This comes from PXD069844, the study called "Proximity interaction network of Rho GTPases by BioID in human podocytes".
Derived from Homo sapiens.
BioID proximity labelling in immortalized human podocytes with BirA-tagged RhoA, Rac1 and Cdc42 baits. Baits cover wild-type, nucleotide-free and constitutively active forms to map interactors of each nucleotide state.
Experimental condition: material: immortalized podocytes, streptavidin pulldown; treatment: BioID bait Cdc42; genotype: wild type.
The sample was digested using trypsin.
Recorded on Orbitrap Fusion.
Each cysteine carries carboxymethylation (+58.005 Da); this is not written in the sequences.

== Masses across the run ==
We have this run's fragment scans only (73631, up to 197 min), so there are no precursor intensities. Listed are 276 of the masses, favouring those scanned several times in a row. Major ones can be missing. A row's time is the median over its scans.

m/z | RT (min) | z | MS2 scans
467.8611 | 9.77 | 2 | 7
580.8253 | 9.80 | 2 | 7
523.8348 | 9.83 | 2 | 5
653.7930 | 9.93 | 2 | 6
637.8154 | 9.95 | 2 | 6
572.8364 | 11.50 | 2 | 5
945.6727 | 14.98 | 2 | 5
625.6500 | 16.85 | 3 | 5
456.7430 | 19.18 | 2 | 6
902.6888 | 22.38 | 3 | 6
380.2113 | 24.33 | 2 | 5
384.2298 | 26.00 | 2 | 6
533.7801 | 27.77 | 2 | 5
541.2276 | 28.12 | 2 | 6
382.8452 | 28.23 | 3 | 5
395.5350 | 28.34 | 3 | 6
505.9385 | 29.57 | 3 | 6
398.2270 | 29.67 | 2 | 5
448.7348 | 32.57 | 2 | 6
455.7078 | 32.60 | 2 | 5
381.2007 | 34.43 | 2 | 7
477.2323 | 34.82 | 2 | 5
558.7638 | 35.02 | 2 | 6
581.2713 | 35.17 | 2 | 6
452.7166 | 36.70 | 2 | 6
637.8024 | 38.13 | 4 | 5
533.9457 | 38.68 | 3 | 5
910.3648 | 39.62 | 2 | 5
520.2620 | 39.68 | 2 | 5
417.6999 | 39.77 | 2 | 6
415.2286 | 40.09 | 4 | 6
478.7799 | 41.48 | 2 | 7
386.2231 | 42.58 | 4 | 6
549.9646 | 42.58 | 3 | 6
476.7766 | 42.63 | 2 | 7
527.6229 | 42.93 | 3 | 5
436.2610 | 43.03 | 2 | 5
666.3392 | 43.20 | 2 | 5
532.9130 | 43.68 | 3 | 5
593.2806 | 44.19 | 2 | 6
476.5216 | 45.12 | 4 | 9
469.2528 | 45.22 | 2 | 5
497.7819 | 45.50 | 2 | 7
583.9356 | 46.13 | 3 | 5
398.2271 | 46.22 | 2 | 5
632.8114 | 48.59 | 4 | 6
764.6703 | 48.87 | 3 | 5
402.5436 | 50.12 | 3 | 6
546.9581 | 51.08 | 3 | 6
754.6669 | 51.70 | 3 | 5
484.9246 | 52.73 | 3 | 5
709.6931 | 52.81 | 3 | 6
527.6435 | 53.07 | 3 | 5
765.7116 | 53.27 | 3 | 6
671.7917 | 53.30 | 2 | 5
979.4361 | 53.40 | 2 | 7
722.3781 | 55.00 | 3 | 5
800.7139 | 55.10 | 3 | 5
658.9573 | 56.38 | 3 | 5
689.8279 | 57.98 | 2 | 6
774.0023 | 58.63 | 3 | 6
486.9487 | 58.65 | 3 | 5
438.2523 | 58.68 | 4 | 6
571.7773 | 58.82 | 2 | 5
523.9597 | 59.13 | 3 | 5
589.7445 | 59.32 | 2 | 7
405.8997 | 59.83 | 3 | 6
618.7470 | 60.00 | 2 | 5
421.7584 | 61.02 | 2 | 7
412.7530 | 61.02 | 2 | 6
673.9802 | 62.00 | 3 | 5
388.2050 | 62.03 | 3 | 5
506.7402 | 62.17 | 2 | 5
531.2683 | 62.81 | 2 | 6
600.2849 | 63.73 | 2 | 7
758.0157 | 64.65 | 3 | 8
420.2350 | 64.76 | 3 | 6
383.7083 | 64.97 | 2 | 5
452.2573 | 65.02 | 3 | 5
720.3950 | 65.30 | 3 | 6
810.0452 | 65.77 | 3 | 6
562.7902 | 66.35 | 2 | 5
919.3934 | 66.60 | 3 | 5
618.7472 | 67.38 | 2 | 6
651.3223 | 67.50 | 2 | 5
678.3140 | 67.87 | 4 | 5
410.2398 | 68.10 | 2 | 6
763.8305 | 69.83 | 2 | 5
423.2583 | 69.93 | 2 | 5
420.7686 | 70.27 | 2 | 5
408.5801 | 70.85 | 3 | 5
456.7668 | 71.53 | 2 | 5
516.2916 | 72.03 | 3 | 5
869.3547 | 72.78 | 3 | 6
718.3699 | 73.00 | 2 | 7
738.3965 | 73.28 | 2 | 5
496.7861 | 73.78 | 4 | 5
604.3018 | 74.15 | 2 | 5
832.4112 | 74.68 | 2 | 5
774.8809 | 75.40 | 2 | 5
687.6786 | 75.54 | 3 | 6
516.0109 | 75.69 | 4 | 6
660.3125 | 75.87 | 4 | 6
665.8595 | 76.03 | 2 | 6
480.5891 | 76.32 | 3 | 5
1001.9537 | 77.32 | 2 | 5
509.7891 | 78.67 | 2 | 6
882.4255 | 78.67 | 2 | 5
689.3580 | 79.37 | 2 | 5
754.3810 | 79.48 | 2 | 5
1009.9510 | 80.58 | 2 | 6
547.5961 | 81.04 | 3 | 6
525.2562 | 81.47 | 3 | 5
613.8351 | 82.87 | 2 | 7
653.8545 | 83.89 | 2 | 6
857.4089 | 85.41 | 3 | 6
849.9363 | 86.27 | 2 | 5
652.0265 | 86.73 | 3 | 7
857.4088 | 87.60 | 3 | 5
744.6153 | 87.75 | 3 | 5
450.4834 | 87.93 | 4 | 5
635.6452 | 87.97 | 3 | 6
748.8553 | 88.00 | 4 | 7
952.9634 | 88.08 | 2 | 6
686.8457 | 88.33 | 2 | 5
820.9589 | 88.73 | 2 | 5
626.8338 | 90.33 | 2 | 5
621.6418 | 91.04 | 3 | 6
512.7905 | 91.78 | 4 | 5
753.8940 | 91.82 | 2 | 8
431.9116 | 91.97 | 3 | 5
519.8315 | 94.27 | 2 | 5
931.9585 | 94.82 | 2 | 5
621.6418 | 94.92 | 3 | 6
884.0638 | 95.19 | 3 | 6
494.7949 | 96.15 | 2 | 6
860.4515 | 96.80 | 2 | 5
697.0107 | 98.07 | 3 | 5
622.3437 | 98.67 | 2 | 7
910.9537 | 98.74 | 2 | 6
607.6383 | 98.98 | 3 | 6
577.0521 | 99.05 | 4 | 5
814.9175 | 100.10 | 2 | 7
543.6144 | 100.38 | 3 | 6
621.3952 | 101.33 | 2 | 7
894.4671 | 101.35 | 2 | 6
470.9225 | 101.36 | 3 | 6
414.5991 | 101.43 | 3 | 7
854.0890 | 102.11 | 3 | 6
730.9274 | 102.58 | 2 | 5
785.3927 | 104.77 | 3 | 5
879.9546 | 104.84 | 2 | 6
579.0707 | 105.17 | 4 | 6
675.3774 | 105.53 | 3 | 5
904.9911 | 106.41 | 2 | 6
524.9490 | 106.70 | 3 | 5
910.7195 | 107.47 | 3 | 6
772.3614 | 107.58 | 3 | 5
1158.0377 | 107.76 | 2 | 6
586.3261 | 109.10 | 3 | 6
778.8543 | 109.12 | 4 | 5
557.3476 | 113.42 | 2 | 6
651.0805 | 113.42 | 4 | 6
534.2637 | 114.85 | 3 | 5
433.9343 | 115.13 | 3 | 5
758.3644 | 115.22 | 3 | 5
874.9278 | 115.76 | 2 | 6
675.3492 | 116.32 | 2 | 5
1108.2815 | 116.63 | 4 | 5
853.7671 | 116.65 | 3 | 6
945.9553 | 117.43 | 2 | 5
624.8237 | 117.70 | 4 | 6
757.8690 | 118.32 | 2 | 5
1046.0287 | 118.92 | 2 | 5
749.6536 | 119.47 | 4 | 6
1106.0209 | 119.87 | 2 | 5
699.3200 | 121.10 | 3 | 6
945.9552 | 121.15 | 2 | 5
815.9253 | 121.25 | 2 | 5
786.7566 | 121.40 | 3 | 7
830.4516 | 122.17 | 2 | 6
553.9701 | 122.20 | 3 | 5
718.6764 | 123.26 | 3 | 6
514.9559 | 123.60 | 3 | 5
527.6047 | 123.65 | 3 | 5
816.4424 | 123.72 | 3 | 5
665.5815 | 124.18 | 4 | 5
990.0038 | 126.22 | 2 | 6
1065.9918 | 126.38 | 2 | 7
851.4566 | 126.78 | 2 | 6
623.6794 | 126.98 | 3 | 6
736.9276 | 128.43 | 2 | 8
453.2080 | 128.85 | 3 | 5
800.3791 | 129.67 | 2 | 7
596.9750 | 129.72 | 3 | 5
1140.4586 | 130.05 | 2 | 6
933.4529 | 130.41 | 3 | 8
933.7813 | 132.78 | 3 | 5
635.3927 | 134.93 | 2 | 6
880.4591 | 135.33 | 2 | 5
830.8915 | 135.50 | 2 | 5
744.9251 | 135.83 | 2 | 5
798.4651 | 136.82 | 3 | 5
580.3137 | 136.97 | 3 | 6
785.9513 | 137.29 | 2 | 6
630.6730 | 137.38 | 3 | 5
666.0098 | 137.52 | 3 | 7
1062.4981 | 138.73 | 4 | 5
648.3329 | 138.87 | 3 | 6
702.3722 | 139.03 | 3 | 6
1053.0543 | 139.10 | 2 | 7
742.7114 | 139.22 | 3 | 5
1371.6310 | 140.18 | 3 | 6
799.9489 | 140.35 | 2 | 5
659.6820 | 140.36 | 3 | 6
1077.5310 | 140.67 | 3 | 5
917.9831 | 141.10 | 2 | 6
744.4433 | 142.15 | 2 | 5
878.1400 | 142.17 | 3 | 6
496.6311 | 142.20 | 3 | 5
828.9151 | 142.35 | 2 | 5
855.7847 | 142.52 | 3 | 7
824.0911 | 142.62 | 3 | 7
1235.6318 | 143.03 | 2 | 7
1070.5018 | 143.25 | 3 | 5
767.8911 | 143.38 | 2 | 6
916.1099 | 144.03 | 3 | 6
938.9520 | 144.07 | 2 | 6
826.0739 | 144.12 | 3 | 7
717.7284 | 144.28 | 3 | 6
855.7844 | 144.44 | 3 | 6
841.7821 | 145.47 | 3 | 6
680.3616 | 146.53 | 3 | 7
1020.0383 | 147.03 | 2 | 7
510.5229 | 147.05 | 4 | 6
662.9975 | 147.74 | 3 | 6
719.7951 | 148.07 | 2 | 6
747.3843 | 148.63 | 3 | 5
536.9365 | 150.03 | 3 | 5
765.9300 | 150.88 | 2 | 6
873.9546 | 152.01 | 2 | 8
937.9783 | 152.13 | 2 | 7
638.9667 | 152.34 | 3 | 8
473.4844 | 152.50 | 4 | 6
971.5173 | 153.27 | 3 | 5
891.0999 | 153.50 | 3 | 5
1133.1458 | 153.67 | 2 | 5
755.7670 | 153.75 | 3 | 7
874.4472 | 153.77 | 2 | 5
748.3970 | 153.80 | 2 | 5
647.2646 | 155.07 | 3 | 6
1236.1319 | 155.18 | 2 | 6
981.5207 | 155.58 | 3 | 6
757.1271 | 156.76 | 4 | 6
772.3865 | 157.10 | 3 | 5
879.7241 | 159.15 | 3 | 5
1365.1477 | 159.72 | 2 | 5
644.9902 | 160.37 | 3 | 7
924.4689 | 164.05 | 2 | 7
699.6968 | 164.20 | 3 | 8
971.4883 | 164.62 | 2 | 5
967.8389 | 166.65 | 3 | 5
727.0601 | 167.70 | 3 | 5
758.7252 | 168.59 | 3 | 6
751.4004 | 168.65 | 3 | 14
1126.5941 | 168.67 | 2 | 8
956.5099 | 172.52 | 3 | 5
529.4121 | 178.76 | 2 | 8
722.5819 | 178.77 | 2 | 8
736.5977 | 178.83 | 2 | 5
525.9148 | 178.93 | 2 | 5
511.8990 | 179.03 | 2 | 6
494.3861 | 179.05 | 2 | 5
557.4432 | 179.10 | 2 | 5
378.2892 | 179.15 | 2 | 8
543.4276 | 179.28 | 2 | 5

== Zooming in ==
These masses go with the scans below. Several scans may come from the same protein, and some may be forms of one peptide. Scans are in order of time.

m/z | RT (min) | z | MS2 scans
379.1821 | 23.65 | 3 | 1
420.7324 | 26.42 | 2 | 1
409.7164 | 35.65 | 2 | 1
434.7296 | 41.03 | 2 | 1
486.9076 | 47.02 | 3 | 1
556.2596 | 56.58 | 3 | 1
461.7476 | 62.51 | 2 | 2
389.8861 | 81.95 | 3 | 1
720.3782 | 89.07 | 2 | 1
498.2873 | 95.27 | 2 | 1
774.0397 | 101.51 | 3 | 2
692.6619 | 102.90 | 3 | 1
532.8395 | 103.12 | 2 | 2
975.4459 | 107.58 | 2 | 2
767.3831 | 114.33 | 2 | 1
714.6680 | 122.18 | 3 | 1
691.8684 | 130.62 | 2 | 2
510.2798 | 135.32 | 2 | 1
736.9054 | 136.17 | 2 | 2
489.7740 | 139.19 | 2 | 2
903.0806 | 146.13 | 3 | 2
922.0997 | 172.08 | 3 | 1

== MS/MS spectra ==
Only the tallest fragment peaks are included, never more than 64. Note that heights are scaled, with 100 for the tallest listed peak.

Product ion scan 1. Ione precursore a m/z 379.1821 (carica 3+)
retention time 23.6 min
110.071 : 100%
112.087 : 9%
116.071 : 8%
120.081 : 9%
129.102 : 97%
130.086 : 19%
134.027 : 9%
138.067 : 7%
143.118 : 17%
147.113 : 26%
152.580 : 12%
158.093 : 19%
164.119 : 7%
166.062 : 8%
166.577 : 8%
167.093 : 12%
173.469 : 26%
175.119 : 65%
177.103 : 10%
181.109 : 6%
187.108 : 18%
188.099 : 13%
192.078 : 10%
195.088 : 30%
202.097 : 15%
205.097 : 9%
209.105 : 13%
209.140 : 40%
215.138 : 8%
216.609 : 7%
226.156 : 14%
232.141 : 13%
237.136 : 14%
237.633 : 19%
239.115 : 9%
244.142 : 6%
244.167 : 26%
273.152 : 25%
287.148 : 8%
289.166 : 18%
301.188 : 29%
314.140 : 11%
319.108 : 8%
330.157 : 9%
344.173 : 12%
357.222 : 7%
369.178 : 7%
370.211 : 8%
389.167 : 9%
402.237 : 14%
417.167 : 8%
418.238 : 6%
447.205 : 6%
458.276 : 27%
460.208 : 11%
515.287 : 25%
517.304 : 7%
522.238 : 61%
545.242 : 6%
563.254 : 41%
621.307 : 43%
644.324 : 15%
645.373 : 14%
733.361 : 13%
Ion assignments: y(1) = 147.113 | y(2) = 244.167 | y(3) = 301.188 | y(4) = 402.237 | y(5) = 563.254 | y(7) = 733.361 | b(2) = 209.105 | b(4) 2+ = 202.097 | b(5) = 460.208 | b(6) 2+ = 287.148 | y(1)-H2O = 129.102 | y(1)-NH3 = 130.086 | y(2)-H2O = 226.156 | y(5)-H2O = 545.242 | y(6)-NH3 2+ = 330.157 | a(2) = 181.109 | internal-HGHG = 389.167 | immonium H = 110.071
Likeliest peptide: AHGHGICTGPK
Certainty: 0.98
From: Junctophilin-1 (JPH1, Q9HDC5) (or a close relative)

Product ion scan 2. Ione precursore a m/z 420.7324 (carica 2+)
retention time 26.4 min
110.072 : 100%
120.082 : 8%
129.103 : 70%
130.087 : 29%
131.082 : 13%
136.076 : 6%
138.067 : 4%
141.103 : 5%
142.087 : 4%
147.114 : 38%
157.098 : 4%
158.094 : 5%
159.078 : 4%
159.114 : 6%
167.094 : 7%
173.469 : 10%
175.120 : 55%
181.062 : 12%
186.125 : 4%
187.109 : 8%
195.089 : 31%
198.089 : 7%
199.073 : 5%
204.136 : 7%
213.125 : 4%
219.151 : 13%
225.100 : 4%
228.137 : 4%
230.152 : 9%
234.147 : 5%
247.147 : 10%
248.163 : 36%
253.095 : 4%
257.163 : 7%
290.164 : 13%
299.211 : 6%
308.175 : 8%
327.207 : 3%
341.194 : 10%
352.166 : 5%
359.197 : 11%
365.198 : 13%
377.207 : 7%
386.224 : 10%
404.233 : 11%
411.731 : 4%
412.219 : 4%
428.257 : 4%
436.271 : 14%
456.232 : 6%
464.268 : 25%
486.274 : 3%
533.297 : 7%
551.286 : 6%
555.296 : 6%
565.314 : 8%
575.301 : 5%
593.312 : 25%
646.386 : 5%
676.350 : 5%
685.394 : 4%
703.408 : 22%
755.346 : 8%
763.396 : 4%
Ion assignments: y(1) = 147.114 | y(2) = 248.163 | y(3) = 377.207 | y(5) = 533.297 | y(6) = 646.386 | y(7) = 703.408 | b(2) = 195.089 | b(3) = 308.175 | b(4) = 365.198 | b(5) = 464.268 | b(6) = 593.312 | y(1)-H2O = 129.103 | y(1)-NH3 = 130.087 | y(2)-H2O = 230.152 | y(3)-H2O = 359.197 | y(7)-H2O = 685.394 | b(3)-H2O = 290.164 | b(6)-H2O = 575.301 | b(7)-H2O = 676.350 | a(2) = 167.094 | a(5) = 436.271 | a(6) = 565.314 | prec-H2O 2+ = 411.731 | prec-NH3 2+ = 412.219 | internal-GV = 157.098 | internal-GLG = 228.137 | internal-GLGV = 327.207 | immonium H = 110.072
Likeliest peptide: HGLGVETK
Certainty: 0.99
From: Junctophilin-1 (JPH1, Q9HDC5)

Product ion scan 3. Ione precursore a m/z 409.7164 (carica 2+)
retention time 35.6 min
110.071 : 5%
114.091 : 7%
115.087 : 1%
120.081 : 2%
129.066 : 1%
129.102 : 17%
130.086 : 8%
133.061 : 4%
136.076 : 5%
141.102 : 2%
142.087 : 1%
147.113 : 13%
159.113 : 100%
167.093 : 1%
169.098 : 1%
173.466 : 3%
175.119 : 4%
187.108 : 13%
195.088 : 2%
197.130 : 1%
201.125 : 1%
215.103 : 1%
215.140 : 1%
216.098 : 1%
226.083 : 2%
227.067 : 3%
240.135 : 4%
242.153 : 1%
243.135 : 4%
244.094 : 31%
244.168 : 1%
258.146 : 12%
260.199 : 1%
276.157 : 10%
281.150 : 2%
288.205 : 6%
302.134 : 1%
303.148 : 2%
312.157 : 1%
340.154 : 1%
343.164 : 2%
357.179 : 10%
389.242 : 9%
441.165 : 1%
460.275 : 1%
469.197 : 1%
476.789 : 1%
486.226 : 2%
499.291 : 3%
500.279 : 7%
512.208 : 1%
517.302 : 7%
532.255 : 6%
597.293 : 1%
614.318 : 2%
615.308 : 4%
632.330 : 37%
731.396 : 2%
Ion assignments: y(1) = 147.113 | y(2) = 276.157 | y(3) = 389.242 | y(4) = 517.302 | y(5) = 632.330 | y(6) = 731.396 | b(2) = 187.108 | b(3) = 302.134 | y(1)-H2O = 129.102 | y(1)-NH3 = 130.086 | y(2)-H2O = 258.146 | y(4)-H2O = 499.291 | y(4)-NH3 = 500.279 | y(5)-H2O = 614.318 | y(5)-NH3 = 615.308 | b(2)-H2O = 169.098 | a(2) = 159.113 | internal-VD = 215.103 | internal-LE-CO = 215.140 | internal-DQ-CO = 216.098 | internal-QL = 242.153 | internal-LE = 243.135 | internal-DQ = 244.094 | internal-VDQ = 343.164 | internal-DQL = 357.179
Likeliest peptide: SVDQLEK
Certainty: 0.99
From: RNA cytidine acetyltransferase (NAT10, Q9H0A0)

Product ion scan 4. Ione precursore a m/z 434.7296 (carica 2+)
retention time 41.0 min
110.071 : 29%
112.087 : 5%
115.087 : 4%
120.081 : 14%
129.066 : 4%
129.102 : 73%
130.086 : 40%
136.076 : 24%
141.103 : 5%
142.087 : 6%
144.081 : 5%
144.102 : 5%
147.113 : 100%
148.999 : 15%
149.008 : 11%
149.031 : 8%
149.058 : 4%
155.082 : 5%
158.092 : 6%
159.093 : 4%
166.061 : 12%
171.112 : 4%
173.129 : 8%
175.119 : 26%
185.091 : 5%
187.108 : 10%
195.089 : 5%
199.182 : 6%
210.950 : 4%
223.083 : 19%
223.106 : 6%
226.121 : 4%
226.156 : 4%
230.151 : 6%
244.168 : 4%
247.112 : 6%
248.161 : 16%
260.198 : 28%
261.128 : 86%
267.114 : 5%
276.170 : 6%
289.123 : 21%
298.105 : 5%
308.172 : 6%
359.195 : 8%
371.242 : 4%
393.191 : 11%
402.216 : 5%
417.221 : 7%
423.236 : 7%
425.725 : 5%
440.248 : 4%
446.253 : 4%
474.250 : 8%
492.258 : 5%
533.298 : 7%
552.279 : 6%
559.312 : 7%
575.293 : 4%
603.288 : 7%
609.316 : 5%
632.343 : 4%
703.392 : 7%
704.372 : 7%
Against scan 2, this peptide measures about 27.99 Da heavier. The peaks in common include that scan's y(1), y(2), y(5) and y(7). Moved by the same mass: that scan's b(2) to 223.083, b(4) to 393.191, b(5) to 492.258.
Ion assignments: y(1) = 147.113 | y(2) = 248.161 | y(5) = 533.298 | y(7) = 703.392 | b(1) = 166.061 | b(2) = 223.083 | b(4) = 393.191 | b(5) = 492.258 | y(1)-H2O = 129.102 | y(1)-NH3 = 130.086 | y(2)-H2O = 230.151 | y(3)-H2O = 359.195 | b(5)-H2O = 474.250 | b(6)-H2O = 603.288 | a(2) = 195.089 | a(3) = 308.172 | prec-H2O 2+ = 425.725 | immonium H = 110.071
Likeliest peptide: [+27.9949]-HGLGVETK
Certainty: 0.90
From: Junctophilin-1 (JPH1, Q9HDC5)

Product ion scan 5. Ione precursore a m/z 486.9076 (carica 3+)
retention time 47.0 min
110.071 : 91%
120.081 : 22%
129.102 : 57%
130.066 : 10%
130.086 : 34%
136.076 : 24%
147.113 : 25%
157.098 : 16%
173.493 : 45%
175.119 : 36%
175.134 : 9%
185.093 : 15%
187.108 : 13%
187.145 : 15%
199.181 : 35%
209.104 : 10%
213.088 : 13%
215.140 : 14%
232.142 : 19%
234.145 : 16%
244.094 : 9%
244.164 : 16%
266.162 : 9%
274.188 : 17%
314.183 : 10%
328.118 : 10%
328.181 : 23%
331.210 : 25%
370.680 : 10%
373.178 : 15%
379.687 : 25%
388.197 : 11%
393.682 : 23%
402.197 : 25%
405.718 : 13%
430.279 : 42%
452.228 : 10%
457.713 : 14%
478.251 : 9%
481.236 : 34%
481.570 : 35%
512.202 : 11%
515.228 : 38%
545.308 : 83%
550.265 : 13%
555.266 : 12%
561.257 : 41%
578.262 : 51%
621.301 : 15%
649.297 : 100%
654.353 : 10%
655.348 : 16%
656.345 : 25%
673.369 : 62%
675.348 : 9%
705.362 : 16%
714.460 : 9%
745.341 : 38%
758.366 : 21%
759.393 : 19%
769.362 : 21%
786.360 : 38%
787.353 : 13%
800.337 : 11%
Ion assignments: y(1) = 175.119 | y(2) = 232.142 | y(3) = 331.210 | y(4) = 430.279 | y(5) = 545.308 | y(6) = 673.369 | y(7) 2+ = 405.718 | b(4) = 578.262 | b(5) = 649.297 | b(6) = 786.360 | b(6) 2+ = 393.682 | b(7) 2+ = 457.713 | b(8) 2+ = 515.228 | y(3)-NH3 = 314.183 | y(6)-NH3 = 656.345 | y(6)-H2O 2+ = 328.181 | a(4) = 550.265 | a(5) = 621.301 | a(6) = 758.366 | prec-NH3 3+ = 481.236 | internal-VG-CO = 129.102 | internal-VG = 157.098 | internal-AH = 209.104 | internal-QD = 244.094 | immonium H = 110.071 | immonium Y = 136.076 | prec-NH3 3+ isotope = 481.570
Likeliest peptide: [+27.9949]-YRTEAHQDVVGR
Certainty: 0.85
Competing matches: anything else, probability 0.15
From: RNA cytidine acetyltransferase (NAT10, Q9H0A0)

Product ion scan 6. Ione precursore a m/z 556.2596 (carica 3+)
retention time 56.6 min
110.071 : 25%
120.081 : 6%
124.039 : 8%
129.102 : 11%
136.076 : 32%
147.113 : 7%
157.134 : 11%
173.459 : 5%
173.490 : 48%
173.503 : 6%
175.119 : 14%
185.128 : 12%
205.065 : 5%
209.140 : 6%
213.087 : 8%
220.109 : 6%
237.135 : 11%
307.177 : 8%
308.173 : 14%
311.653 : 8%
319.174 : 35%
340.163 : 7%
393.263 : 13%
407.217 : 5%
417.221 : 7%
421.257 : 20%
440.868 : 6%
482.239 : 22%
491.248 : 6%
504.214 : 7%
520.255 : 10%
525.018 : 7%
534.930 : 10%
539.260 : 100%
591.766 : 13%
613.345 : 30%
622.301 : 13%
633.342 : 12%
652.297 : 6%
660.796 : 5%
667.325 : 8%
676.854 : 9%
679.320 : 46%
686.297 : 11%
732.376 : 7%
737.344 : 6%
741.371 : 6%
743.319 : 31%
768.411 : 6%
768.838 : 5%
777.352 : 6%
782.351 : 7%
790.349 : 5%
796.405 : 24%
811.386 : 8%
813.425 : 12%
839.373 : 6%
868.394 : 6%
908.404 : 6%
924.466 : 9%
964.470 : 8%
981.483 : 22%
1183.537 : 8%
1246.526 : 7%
Ion assignments: y(1) = 175.119 | y(3) = 319.174 | y(4) = 482.239 | y(5) = 539.260 | y(6) = 686.297 | y(7) = 743.319 | y(11) = 1246.526 | y(14) 2+ = 777.352 | b(2) = 185.128 | b(4) = 421.257 | b(6) = 633.342 | b(7) = 796.405 | b(8) = 924.466 | b(9) = 981.483 | b(9) 2+ = 491.248 | y(6)-CH4SO = 622.301 | y(7)-CH4SO = 679.320 | y(14)-NH3 2+ = 768.838 | b(6)-H2O 2+ = 308.173 | b(9)-NH3 = 964.470 | a(2) = 157.134 | a(4) = 393.263 | a(7) = 768.411 | prec-CH4SO 3+ = 534.930 | internal-GM[+15.9949] = 205.065 | internal-VH-CO = 209.140 | internal-PD = 213.087 | internal-VH = 237.135 | internal-PDYQ = 504.214 | immonium H = 110.071 | immonium Y = 136.076
Likeliest peptide: IAVHPDYQGM[+15.9949]GYGSR
Certainty: 0.99
From: RNA cytidine acetyltransferase (NAT10, Q9H0A0)

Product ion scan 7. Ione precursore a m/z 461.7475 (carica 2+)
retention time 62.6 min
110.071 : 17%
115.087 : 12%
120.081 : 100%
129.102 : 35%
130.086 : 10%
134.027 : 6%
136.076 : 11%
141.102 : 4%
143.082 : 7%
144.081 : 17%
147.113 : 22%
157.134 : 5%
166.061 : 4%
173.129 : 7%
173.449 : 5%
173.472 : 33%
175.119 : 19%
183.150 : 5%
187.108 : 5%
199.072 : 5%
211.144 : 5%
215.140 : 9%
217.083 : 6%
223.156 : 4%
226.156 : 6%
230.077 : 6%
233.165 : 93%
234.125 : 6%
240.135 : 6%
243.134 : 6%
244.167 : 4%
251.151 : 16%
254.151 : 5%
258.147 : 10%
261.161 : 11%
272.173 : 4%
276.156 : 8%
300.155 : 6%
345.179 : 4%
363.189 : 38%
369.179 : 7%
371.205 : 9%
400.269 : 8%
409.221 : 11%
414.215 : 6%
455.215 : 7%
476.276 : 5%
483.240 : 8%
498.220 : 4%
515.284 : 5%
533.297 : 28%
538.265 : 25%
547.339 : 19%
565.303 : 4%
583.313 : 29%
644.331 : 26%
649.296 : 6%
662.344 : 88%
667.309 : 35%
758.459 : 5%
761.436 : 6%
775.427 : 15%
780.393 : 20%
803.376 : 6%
Ion assignments: y(1) = 147.113 | y(2) = 276.156 | y(3) = 363.189 | y(4) = 476.276 | y(5) = 533.297 | y(6) = 662.344 | y(7) = 775.427 | b(2) = 261.161 | y(1)-H2O = 129.102 | y(1)-NH3 = 130.086 | y(2)-H2O = 258.147 | y(3)-H2O = 345.179 | y(5)-H2O = 515.284 | y(6)-H2O = 644.331 | a(2) = 233.165 | internal-SE-H2O = 199.072 | internal-IE-CO = 215.140 | internal-SE = 217.083 | internal-IE = 243.134 | internal-IEG = 300.155 | immonium F = 120.081
Likeliest peptide: FIEGISEK
Certainty: 0.99
From: RNA cytidine acetyltransferase (NAT10, Q9H0A0)

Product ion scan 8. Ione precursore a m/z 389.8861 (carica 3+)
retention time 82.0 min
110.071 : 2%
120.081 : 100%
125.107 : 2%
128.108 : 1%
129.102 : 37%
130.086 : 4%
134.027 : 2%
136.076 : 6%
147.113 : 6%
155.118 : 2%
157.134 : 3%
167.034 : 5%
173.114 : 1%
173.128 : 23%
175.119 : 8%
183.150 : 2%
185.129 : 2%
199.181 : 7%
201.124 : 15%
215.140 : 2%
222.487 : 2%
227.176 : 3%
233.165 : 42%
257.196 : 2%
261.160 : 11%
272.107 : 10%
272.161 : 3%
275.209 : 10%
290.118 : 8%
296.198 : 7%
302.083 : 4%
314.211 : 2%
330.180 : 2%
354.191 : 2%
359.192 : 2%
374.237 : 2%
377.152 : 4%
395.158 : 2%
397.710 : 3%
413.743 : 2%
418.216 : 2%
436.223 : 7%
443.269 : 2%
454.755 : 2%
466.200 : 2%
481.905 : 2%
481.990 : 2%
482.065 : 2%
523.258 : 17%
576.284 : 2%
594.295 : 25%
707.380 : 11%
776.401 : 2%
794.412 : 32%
Ion assignments: y(1) = 147.113 | y(2) = 275.209 | y(3) = 436.223 | y(4) = 523.258 | y(5) = 594.295 | y(6) = 707.380 | y(6) 2+ = 354.191 | y(7) = 794.412 | y(7) 2+ = 397.710 | b(2) = 261.160 | y(1)-H2O = 129.102 | y(1)-NH3 = 130.086 | y(2)-H2O = 257.196 | y(3)-H2O = 418.216 | y(5)-H2O = 576.284 | y(7)-H2O = 776.401 | b(4)-H2O = 443.269 | a(2) = 233.165 | internal-LA-CO = 157.134 | internal-LS-CO = 173.128 | internal-LA = 185.129 | internal-IL-CO = 199.181 | internal-LS = 201.124 | internal-IL = 227.176 | internal-SLA = 272.161 | internal-CK = 290.118 | internal-ILS-H2O = 296.198 | internal-ILS = 314.211 | internal-SLAS = 359.192 | internal-SCK = 377.152 | immonium F = 120.081
Likeliest peptide: FILSLASCKK
Certainty: 0.99
From: RNA cytidine acetyltransferase (NAT10, Q9H0A0)

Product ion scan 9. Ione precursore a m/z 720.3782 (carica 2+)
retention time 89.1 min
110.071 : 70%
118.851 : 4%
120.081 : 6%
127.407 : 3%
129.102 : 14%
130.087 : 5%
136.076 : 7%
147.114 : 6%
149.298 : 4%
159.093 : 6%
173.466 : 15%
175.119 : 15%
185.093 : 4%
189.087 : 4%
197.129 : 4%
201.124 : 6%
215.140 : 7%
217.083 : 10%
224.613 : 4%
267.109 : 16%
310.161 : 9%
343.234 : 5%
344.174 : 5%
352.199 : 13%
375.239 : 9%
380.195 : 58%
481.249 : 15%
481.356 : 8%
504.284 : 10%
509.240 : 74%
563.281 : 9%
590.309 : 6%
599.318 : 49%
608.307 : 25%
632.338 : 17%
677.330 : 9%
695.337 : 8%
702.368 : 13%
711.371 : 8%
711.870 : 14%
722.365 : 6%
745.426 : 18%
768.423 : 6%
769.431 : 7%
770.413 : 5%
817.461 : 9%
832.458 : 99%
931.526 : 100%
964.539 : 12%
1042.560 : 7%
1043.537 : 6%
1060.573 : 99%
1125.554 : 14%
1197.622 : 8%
Ion assignments: y(1) = 175.119 | y(3) = 375.239 | y(4) = 504.284 | y(5) = 632.338 | y(6) = 745.426 | y(7) = 832.458 | y(8) = 931.526 | y(9) = 1060.573 | b(2) = 215.140 | y(9)-H2O = 1042.560 | y(9)-NH3 = 1043.537 | b(2)-H2O = 197.129 | internal-ES-CO = 189.087 | internal-SL = 201.124 | internal-ES = 217.083 | immonium Y = 136.076
Likeliest peptide: TLYEVSLQESIR selected as M+2
Certainty: 0.90
From: RNA cytidine acetyltransferase (NAT10, Q9H0A0)

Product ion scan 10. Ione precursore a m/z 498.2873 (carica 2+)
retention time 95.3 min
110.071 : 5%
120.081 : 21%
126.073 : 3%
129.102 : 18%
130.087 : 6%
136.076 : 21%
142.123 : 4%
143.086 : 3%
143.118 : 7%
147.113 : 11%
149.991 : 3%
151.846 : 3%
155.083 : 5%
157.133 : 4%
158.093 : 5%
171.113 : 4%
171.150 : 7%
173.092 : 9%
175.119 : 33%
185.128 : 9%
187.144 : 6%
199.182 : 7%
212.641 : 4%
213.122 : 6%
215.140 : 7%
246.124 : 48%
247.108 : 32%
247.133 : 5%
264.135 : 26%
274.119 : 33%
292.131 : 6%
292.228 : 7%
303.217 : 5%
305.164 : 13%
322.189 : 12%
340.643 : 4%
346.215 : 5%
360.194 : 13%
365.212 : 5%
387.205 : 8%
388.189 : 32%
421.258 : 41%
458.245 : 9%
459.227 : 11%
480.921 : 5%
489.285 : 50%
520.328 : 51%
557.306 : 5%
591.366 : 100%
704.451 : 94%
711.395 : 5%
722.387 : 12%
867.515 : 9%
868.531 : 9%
Ion assignments: y(1) = 175.119 | y(2) = 322.189 | y(3) = 421.258 | y(4) = 520.328 | y(5) = 591.366 | y(6) = 704.451 | y(7) = 867.515 | b(2) = 292.131 | y(1)-NH3 = 158.093 | y(2)-NH3 = 305.164 | b(2)-H2O = 274.119 | b(3)-H2O = 387.205 | b(3)-NH3 = 388.189 | b(4)-H2O = 458.245 | b(4)-NH3 = 459.227 | b(5)-H2O = 557.306 | a(2) = 264.135 | prec-H2O 2+ = 489.285 | internal-AV-CO = 143.118 | internal-LA-CO = 157.133 | internal-AV = 171.113 | internal-LA = 185.128 | internal-VVF = 346.215 | immonium F = 120.081 | immonium Y = 136.076
Likeliest peptide: QYLAVVFR
Certainty: 0.99
From: WD repeat-containing protein 11 (WDR11, Q9BZH6)

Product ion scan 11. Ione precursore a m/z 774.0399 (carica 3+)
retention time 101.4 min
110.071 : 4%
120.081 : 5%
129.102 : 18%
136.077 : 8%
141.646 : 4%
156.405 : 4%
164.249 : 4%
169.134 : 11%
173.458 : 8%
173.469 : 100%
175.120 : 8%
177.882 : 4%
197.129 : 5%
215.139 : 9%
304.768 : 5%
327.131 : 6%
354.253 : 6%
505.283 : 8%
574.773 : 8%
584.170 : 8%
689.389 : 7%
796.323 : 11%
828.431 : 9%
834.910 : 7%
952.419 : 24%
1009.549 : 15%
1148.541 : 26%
Ion assignments: y(4) = 584.170 | y(6) = 796.323 | y(8) = 952.419 | y(10) = 1148.541 | y(10) 2+ = 574.773 | y(1)-H2O = 129.102 | a(2) = 215.139
Likeliest peptide: ELKESLQDTQPVGVLVDCCK
Certainty: 0.90
From: RNA cytidine acetyltransferase (NAT10, Q9H0A0)

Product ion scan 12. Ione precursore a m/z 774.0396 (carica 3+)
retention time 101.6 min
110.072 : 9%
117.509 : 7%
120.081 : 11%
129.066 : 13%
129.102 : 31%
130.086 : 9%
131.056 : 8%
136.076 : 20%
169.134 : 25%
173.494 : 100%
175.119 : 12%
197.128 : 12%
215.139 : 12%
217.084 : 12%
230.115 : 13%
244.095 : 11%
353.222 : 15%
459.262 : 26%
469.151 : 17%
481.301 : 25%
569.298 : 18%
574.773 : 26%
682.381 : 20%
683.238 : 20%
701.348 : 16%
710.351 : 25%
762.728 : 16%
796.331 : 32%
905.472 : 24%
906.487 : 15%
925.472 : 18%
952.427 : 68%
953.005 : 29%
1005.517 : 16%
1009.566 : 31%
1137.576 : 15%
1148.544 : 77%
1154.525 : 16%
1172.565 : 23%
Same precursor as scan 11 and at about the same time. Recurring here: scan 11's y(6), y(8), y(10) and y(10) 2+.
Ion assignments: y(3) = 469.151 | y(5) = 683.238 | y(6) = 796.331 | y(8) = 952.427 | y(10) = 1148.544 | y(10) 2+ = 574.773 | b(10) = 1172.565 | y(1)-H2O = 129.102 | y(1)-NH3 = 130.086 | b(3)-H2O = 353.222 | b(5)-H2O = 569.298 | b(6)-H2O = 682.381 | b(8)-H2O = 925.472 | a(2) = 215.139
Likeliest peptide: ELKESLQDTQPVGVLVDCCK
Certainty: 0.90
From: RNA cytidine acetyltransferase (NAT10, Q9H0A0)

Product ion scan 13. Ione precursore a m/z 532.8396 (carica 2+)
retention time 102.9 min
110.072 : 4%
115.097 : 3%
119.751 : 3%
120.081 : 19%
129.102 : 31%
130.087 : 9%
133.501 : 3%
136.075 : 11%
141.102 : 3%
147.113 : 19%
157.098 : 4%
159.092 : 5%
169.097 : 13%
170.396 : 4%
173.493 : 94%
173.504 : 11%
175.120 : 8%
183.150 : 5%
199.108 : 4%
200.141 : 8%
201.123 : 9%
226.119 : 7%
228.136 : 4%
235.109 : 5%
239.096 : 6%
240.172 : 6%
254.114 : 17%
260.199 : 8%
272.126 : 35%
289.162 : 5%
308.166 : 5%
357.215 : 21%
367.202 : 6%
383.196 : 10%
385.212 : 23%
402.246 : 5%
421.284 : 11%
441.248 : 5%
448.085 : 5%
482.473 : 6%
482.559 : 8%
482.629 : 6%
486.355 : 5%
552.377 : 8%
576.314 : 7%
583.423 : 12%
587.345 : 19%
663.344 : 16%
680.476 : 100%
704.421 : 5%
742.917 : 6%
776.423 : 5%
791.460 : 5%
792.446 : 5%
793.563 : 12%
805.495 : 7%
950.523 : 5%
Ion assignments: y(1) = 147.113 | y(2) = 260.199 | y(5) = 583.423 | y(6) = 680.476 | y(7) = 793.563 | b(1) = 157.098 | b(2) = 272.126 | b(3) = 385.212 | b(7) = 805.495 | y(1)-NH3 = 130.087 | b(2)-H2O = 254.114 | b(3)-H2O = 367.202 | a(1) = 129.102 | a(3) = 357.215 | internal-LPPL = 421.284
Likeliest peptide: [+27.9949]-KDLPPLLLK
Certainty: 0.70
Competing matches: K[+27.9949]DLPPLLLK, probability 0.15; anything else, probability 0.15
These differ only in where the modification sits.
From: RNA cytidine acetyltransferase (NAT10, Q9H0A0)

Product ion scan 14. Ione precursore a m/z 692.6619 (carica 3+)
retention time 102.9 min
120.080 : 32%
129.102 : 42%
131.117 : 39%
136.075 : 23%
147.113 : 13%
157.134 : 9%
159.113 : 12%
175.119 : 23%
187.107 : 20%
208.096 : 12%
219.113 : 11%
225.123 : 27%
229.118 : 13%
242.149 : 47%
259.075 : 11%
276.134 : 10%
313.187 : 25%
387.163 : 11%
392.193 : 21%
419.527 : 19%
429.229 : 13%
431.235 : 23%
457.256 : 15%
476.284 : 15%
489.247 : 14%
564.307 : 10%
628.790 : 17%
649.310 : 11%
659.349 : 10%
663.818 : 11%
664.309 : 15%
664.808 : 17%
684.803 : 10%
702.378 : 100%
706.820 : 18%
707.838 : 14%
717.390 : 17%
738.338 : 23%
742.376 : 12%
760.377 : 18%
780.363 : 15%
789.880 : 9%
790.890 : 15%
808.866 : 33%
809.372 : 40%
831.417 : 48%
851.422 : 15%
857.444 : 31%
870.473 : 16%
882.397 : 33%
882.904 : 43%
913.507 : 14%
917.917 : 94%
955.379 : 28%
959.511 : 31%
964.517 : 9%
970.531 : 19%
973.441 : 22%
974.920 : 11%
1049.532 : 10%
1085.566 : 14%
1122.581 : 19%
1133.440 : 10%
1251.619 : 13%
Ion assignments: y(1) = 175.119 | y(4) = 476.284 | y(6) = 702.378 | y(7) = 831.417 | y(8) = 959.511 | y(9) = 1122.581 | y(10) = 1251.619 | y(11) 2+ = 706.820 | y(12) 2+ = 780.363 | y(13) 2+ = 808.866 | y(14) 2+ = 882.397 | y(15) 2+ = 917.917 | b(2) = 242.149 | b(3) = 313.187 | y(16)-NH3 2+ = 973.441 | b(2)-NH3 = 225.123 | internal-AF = 219.113 | internal-AFG = 276.134 | immonium F = 120.080 | immonium Y = 136.075 | y(13) 2+ isotope = 809.372 | y(14) 2+ isotope = 882.904
Likeliest peptide: LQAFGFCEYKEPESTLR
Certainty: 0.99
From: RNA-binding protein 25 (RBM25, P49756)

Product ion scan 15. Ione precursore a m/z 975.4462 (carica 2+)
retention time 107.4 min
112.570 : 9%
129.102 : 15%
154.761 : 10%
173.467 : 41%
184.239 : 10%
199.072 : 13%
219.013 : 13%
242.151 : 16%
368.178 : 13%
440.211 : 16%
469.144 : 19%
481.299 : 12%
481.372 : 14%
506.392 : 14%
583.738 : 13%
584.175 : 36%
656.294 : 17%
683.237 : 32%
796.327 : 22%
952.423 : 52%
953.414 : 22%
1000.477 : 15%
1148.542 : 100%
Compared with scan 12, the neutral mass is about 370.22 Da lighter. Shared peaks include scan 12's y(3), y(5), y(6), y(8) and y(10).
Ion assignments: y(3) = 469.144 | y(4) = 584.175 | y(5) = 683.237 | y(6) = 796.327 | y(8) = 952.423 | y(10) = 1148.542 | y(1)-H2O = 129.102 | b(2)-H2O = 199.072 | b(4)-H2O = 440.211 | b(6)-H2O = 656.294 | internal-LQ = 242.151
Likeliest peptide: ESLQDTQPVGVLVDCCK
Certainty: 0.90
From: RNA cytidine acetyltransferase (NAT10, Q9H0A0)

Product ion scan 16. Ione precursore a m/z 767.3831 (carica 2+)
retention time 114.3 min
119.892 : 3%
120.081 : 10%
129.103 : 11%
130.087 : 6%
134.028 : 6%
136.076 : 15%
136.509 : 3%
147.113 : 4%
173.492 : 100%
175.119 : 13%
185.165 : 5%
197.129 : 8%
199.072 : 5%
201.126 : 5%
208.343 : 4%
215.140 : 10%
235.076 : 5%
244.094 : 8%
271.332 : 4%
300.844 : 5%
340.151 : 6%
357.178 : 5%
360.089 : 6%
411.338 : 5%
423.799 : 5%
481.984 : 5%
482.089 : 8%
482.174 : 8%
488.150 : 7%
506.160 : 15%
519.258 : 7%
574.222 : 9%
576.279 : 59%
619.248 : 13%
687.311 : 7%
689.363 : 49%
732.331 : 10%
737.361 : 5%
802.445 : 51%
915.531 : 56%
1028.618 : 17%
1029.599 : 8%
Ion assignments: y(1) = 175.119 | y(4) = 519.258 | y(5) = 576.279 | y(6) = 689.363 | y(7) = 802.445 | y(8) = 915.531 | y(9) = 1028.618 | b(4) = 506.160 | b(5) = 619.248 | b(6) = 732.331 | b(3)-H2O = 360.089 | b(4)-H2O = 488.150 | a(1) = 134.028 | a(2) = 235.076 | internal-DQ = 244.094 | internal-DQL = 357.178
Likeliest peptide: CTDQLLLLGQTDR
Certainty: 0.99
From: WD repeat-containing protein 11 (WDR11, Q9BZH6)

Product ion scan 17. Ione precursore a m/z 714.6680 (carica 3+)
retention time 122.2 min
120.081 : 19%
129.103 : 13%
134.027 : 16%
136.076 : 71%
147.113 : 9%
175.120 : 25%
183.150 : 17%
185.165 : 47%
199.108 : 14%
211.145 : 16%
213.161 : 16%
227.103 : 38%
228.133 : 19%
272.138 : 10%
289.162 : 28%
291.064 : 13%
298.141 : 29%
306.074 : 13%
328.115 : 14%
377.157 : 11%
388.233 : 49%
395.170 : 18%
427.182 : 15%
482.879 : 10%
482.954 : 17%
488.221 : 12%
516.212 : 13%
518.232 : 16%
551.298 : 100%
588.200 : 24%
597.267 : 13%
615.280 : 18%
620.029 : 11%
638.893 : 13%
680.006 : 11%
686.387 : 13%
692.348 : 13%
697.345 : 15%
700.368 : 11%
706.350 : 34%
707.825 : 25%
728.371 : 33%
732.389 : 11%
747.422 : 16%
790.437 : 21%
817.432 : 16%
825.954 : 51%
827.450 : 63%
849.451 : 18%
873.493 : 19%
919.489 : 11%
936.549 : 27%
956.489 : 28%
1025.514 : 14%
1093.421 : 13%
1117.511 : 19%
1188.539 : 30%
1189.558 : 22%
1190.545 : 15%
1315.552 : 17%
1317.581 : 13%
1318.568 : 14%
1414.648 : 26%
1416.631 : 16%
Ion assignments: y(1) = 175.120 | y(2) = 289.162 | y(3) = 388.233 | y(4) = 551.298 | y(6) = 827.450 | y(7) = 956.489 | y(8) = 1117.511 | y(9) = 1188.539 | y(10) = 1317.581 | y(11) = 1414.648 | y(11) 2+ = 707.825 | b(2) = 213.161 | b(5) = 518.232 | b(6) = 615.280 | b(7) = 728.371 | b(10) = 1025.514 | b(12) = 1315.552 | y(2)-NH3 = 272.138 | y(5)-NH3 = 697.345 | b(6)-H2O = 597.267 | a(2) = 185.165 | internal-PL-CO = 183.150 | internal-PE-CO = 199.108 | internal-PL = 211.145 | internal-PE = 227.103 | internal-PEA = 298.141 | internal-PEACE = 588.200 | immonium Y = 136.076
Likeliest peptide: IVSGCPLPEACELYYVNR
Certainty: 0.99
From: RNA cytidine acetyltransferase (NAT10, Q9H0A0)

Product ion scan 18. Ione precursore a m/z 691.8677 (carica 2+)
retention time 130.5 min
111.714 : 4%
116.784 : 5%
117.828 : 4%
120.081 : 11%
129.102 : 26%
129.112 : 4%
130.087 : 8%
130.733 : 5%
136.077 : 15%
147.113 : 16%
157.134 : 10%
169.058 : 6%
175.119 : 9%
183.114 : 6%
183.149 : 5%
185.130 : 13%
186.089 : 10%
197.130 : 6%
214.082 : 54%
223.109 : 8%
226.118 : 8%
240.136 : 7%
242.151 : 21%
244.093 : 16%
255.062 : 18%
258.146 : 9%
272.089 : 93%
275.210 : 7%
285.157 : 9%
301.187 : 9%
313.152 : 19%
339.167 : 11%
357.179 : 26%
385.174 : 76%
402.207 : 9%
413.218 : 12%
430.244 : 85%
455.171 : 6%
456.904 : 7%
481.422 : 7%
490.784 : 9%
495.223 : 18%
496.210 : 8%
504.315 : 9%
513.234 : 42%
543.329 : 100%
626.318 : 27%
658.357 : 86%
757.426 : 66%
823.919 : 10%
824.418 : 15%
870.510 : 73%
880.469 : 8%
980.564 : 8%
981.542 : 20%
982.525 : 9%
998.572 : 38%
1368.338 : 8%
Ion assignments: y(1) = 175.119 | y(4) = 430.244 | y(5) = 543.329 | y(6) = 658.357 | y(7) = 757.426 | y(8) = 870.510 | y(9) = 998.572 | b(2) = 272.089 | b(3) = 385.174 | b(4) = 513.234 | b(5) = 626.318 | y(4)-NH3 = 413.218 | y(9)-H2O = 980.564 | y(9)-NH3 = 981.542 | y(9)-H2O 2+ = 490.784 | b(2)-NH3 = 255.062 | b(4)-H2O = 495.223 | b(4)-NH3 = 496.210 | a(2) = 244.093 | a(3) = 357.179 | internal-LQ = 242.151
Likeliest peptide: [+27.9949]-NELQLVDLPTGR
Certainty: 0.75
Competing matches: anything else, probability 0.25
From: WD repeat-containing protein 11 (WDR11, Q9BZH6), if the peptide is right

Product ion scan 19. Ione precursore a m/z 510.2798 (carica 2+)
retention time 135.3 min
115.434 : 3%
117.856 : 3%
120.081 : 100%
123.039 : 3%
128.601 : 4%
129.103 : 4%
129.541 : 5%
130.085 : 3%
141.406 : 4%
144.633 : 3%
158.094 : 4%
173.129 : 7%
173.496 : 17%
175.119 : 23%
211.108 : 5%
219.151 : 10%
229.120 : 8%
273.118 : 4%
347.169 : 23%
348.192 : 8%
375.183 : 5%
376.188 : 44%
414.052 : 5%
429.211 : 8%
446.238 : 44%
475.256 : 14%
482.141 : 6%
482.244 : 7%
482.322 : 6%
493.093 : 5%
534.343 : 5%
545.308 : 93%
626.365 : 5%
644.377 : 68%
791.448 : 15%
Ion assignments: y(1) = 175.119 | y(3) = 347.169 | y(4) = 446.238 | y(5) = 545.308 | y(6) = 644.377 | y(7) = 791.448 | b(2) = 229.120 | b(3) = 376.188 | b(4) = 475.256 | y(1)-NH3 = 158.094 | y(2)-NH3 = 273.118 | y(4)-NH3 = 429.211 | y(6)-H2O = 626.365 | b(2)-H2O = 211.108 | a(3) = 348.192 | immonium F = 120.081
Likeliest peptide: [+27.9949]-SLFVVVGDR
Certainty: 0.90
From: RNA cytidine acetyltransferase (NAT10, Q9H0A0)

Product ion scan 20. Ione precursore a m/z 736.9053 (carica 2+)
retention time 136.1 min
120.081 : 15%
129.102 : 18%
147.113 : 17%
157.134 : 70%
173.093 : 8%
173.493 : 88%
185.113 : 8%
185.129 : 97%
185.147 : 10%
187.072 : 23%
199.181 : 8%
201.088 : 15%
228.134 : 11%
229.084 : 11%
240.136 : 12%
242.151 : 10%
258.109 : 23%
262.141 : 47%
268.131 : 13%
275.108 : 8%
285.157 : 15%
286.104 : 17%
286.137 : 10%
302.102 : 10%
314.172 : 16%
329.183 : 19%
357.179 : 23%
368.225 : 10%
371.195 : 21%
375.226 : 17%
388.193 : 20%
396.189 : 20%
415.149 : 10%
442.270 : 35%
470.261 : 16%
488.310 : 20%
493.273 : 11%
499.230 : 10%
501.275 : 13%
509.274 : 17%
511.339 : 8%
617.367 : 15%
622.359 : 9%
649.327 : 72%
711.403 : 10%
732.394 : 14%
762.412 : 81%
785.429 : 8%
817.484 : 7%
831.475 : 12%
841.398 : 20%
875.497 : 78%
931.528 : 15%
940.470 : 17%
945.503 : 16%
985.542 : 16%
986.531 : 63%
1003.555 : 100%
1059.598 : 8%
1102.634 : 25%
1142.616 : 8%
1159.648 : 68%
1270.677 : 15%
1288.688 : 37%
Ion assignments: y(1) = 147.113 | y(2) = 262.141 | y(3) = 375.226 | y(4) = 488.310 | y(5) = 649.327 | y(6) = 762.412 | y(7) = 875.497 | y(8) = 1003.555 | y(9) = 1102.634 | y(10) = 1159.648 | y(11) = 1288.688 | b(2) = 185.129 | b(3) = 314.172 | b(4) = 371.195 | b(5) = 470.261 | b(7) = 711.403 | y(1)-H2O = 129.102 | y(8)-H2O = 985.542 | y(8)-NH3 = 986.531 | y(8)-H2O 2+ = 493.273 | y(10)-NH3 = 1142.616 | y(11)-H2O = 1270.677 | a(2) = 157.134 | a(5) = 442.270 | internal-AE-CO = 173.093 | internal-EG = 187.072 | internal-AE = 201.088 | internal-VQ = 228.134 | internal-QL = 242.151 | internal-AEG = 258.109 | internal-LC = 275.108 | internal-GVQ = 285.157 | internal-AEGV = 357.179 | internal-LLC = 388.193 | internal-LLCL = 501.275
Likeliest peptide: LAEGVQLLCLIDK
Certainty: 0.99
From: WD repeat-containing protein 11 (WDR11, Q9BZH6)

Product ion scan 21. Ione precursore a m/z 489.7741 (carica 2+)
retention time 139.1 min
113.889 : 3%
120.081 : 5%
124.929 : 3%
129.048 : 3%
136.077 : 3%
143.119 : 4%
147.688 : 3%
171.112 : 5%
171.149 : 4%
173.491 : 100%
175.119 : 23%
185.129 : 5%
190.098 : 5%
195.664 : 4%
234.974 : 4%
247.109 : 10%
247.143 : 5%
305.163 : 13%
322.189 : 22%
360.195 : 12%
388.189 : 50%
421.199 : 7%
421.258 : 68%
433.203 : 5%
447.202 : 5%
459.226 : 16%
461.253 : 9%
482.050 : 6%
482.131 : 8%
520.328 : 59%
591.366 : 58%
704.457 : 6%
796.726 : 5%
Compared with scan 10, the neutral mass is about 17.03 Da lighter. Recurring here: scan 10's y(1), y(2), y(3), y(4) and y(5).
Ion assignments: y(1) = 175.119 | y(2) = 322.189 | y(3) = 421.258 | y(4) = 520.328 | y(5) = 591.366 | b(3) = 388.189 | b(4) = 459.226 | y(2)-NH3 = 305.163 | a(2) = 247.109 | a(3) = 360.195 | internal-AV-CO = 143.119 | internal-AV = 171.112 | internal-LA = 185.129 | immonium F = 120.081 | immonium Y = 136.077
Likeliest peptide: [-17.0265]-QYLAVVFR
Certainty: 0.99
From: WD repeat-containing protein 11 (WDR11, Q9BZH6)

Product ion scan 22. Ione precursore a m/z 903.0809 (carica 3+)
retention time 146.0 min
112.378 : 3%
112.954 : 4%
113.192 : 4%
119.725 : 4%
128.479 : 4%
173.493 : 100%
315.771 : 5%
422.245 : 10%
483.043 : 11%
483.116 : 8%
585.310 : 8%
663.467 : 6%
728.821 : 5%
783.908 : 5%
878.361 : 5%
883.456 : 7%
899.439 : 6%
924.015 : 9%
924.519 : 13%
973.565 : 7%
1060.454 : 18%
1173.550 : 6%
Ion assignments: y(3) = 422.245 | y(4) = 585.310 | y(7) = 899.439 | y(8) = 1060.454 | y(9) = 1173.550 | b(8) = 883.456
Likeliest peptide: DKLSNPLDICYDVLCENAYFQK
Certainty: 0.60
Competing matches: anything else, probability 0.40
From: WD repeat-containing protein 11 (WDR11, Q9BZH6), if the peptide is right

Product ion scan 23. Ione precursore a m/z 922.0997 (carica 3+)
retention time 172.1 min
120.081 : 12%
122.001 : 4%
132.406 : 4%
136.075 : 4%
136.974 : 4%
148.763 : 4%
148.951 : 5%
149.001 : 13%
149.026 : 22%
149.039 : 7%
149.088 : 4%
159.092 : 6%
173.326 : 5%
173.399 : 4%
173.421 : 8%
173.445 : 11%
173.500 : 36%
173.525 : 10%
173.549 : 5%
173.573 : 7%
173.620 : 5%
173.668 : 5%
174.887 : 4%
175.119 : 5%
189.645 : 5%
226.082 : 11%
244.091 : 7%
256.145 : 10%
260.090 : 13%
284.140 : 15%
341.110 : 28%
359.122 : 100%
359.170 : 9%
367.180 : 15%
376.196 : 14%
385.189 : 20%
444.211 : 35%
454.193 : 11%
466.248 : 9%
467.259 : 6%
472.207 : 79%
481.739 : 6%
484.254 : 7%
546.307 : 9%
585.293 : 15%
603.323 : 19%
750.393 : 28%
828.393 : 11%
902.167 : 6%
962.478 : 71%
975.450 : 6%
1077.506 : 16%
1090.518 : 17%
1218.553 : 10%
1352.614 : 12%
Ion assignments: y(1) = 175.119 | y(4) = 376.196 | y(6) = 546.307 | y(7) = 603.323 | y(8) = 750.393 | y(10) = 962.478 | y(10) 2+ = 481.739 | y(11) = 1077.506 | y(13) = 1352.614 | y(20) 2+ = 1090.518 | b(3) = 244.091 | b(4) = 359.122 | b(5) = 472.207 | b(6) = 585.293 | y(4)-NH3 = 359.170 | y(8)-NH3 2+ = 367.180 | b(3)-H2O = 226.082 | b(4)-H2O = 341.110 | b(5)-H2O = 454.193 | a(5) = 444.211 | internal-PW-CO = 256.145 | internal-SGD = 260.090 | internal-PW = 284.140 | internal-PWT = 385.189 | immonium F = 120.081 | immonium W = 159.092
Likeliest peptide: [+27.9949]-ASGDLIPWTVSEQFQDPDFGGLSGGR
Certainty: 0.35
Competing matches: anything else, probability 0.65
From: RNA cytidine acetyltransferase (NAT10, Q9H0A0), if the peptide is right

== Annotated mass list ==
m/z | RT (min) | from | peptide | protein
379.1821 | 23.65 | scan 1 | AHGHGICTGPK | JPH1 (or a close relative)
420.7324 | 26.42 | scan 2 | HGLGVETK | JPH1
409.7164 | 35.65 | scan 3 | SVDQLEK | NAT10
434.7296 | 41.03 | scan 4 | [+27.9949]-HGLGVETK | JPH1
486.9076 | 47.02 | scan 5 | [+27.9949]-YRTEAHQDVVGR | NAT10
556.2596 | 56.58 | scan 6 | IAVHPDYQGM[+15.9949]GYGSR | NAT10
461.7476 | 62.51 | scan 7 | FIEGISEK | NAT10
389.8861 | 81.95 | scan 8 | FILSLASCKK | NAT10
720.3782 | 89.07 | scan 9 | TLYEVSLQESIR selected as M+2 | NAT10
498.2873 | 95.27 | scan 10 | QYLAVVFR | WDR11
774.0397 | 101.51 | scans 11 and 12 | ELKESLQDTQPVGVLVDCCK | NAT10
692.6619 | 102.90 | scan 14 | LQAFGFCEYKEPESTLR | RBM25
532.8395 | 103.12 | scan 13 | [+27.9949]-KDLPPLLLK (site uncertain) | NAT10
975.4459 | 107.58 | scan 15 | ESLQDTQPVGVLVDCCK | NAT10
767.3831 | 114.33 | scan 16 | CTDQLLLLGQTDR | WDR11
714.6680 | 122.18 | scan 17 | IVSGCPLPEACELYYVNR | NAT10
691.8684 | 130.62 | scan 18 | [+27.9949]-NELQLVDLPTGR (uncertain) | WDR11, if the peptide is right
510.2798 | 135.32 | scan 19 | [+27.9949]-SLFVVVGDR | NAT10
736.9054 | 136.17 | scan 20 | LAEGVQLLCLIDK | WDR11
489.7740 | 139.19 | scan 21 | [-17.0265]-QYLAVVFR | WDR11
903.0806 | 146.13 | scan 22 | DKLSNPLDICYDVLCENAYFQK (uncertain) | WDR11, if the peptide is right
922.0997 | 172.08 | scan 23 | [+27.9949]-ASGDLIPWTVSEQFQDPDFGGLSGGR (only a guess) | NAT10, if the peptide is right

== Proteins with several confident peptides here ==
- Scans 1, 2 and 4: 2 peptides of Junctophilin-1 (JPH1, Q9HDC5). These scans cover residues 23-33 and 70-77 of its 661 residues. 1 of the peptides could also come from a close relative.
- Scans 3, 5, 6, 7, 8, 9, 11, 12, 13, 15, 17 and 19: 11 peptides of RNA cytidine acetyltransferase (NAT10, Q9H0A0). These scans cover residues 24-32, 171-182, 187-196, 237-256, 267-274, 459-470, 495-512, 629-643, 689-697 and 876-882 of its 1025 residues. Scan 23 may belong here too.
- Scans 10, 16, 20 and 21: 3 peptides of WD repeat-containing protein 11 (WDR11, Q9BZH6). These scans cover residues 581-588, 1000-1012 and 1063-1075 of its 1224 residues. Scans 18 and 22 may belong here too.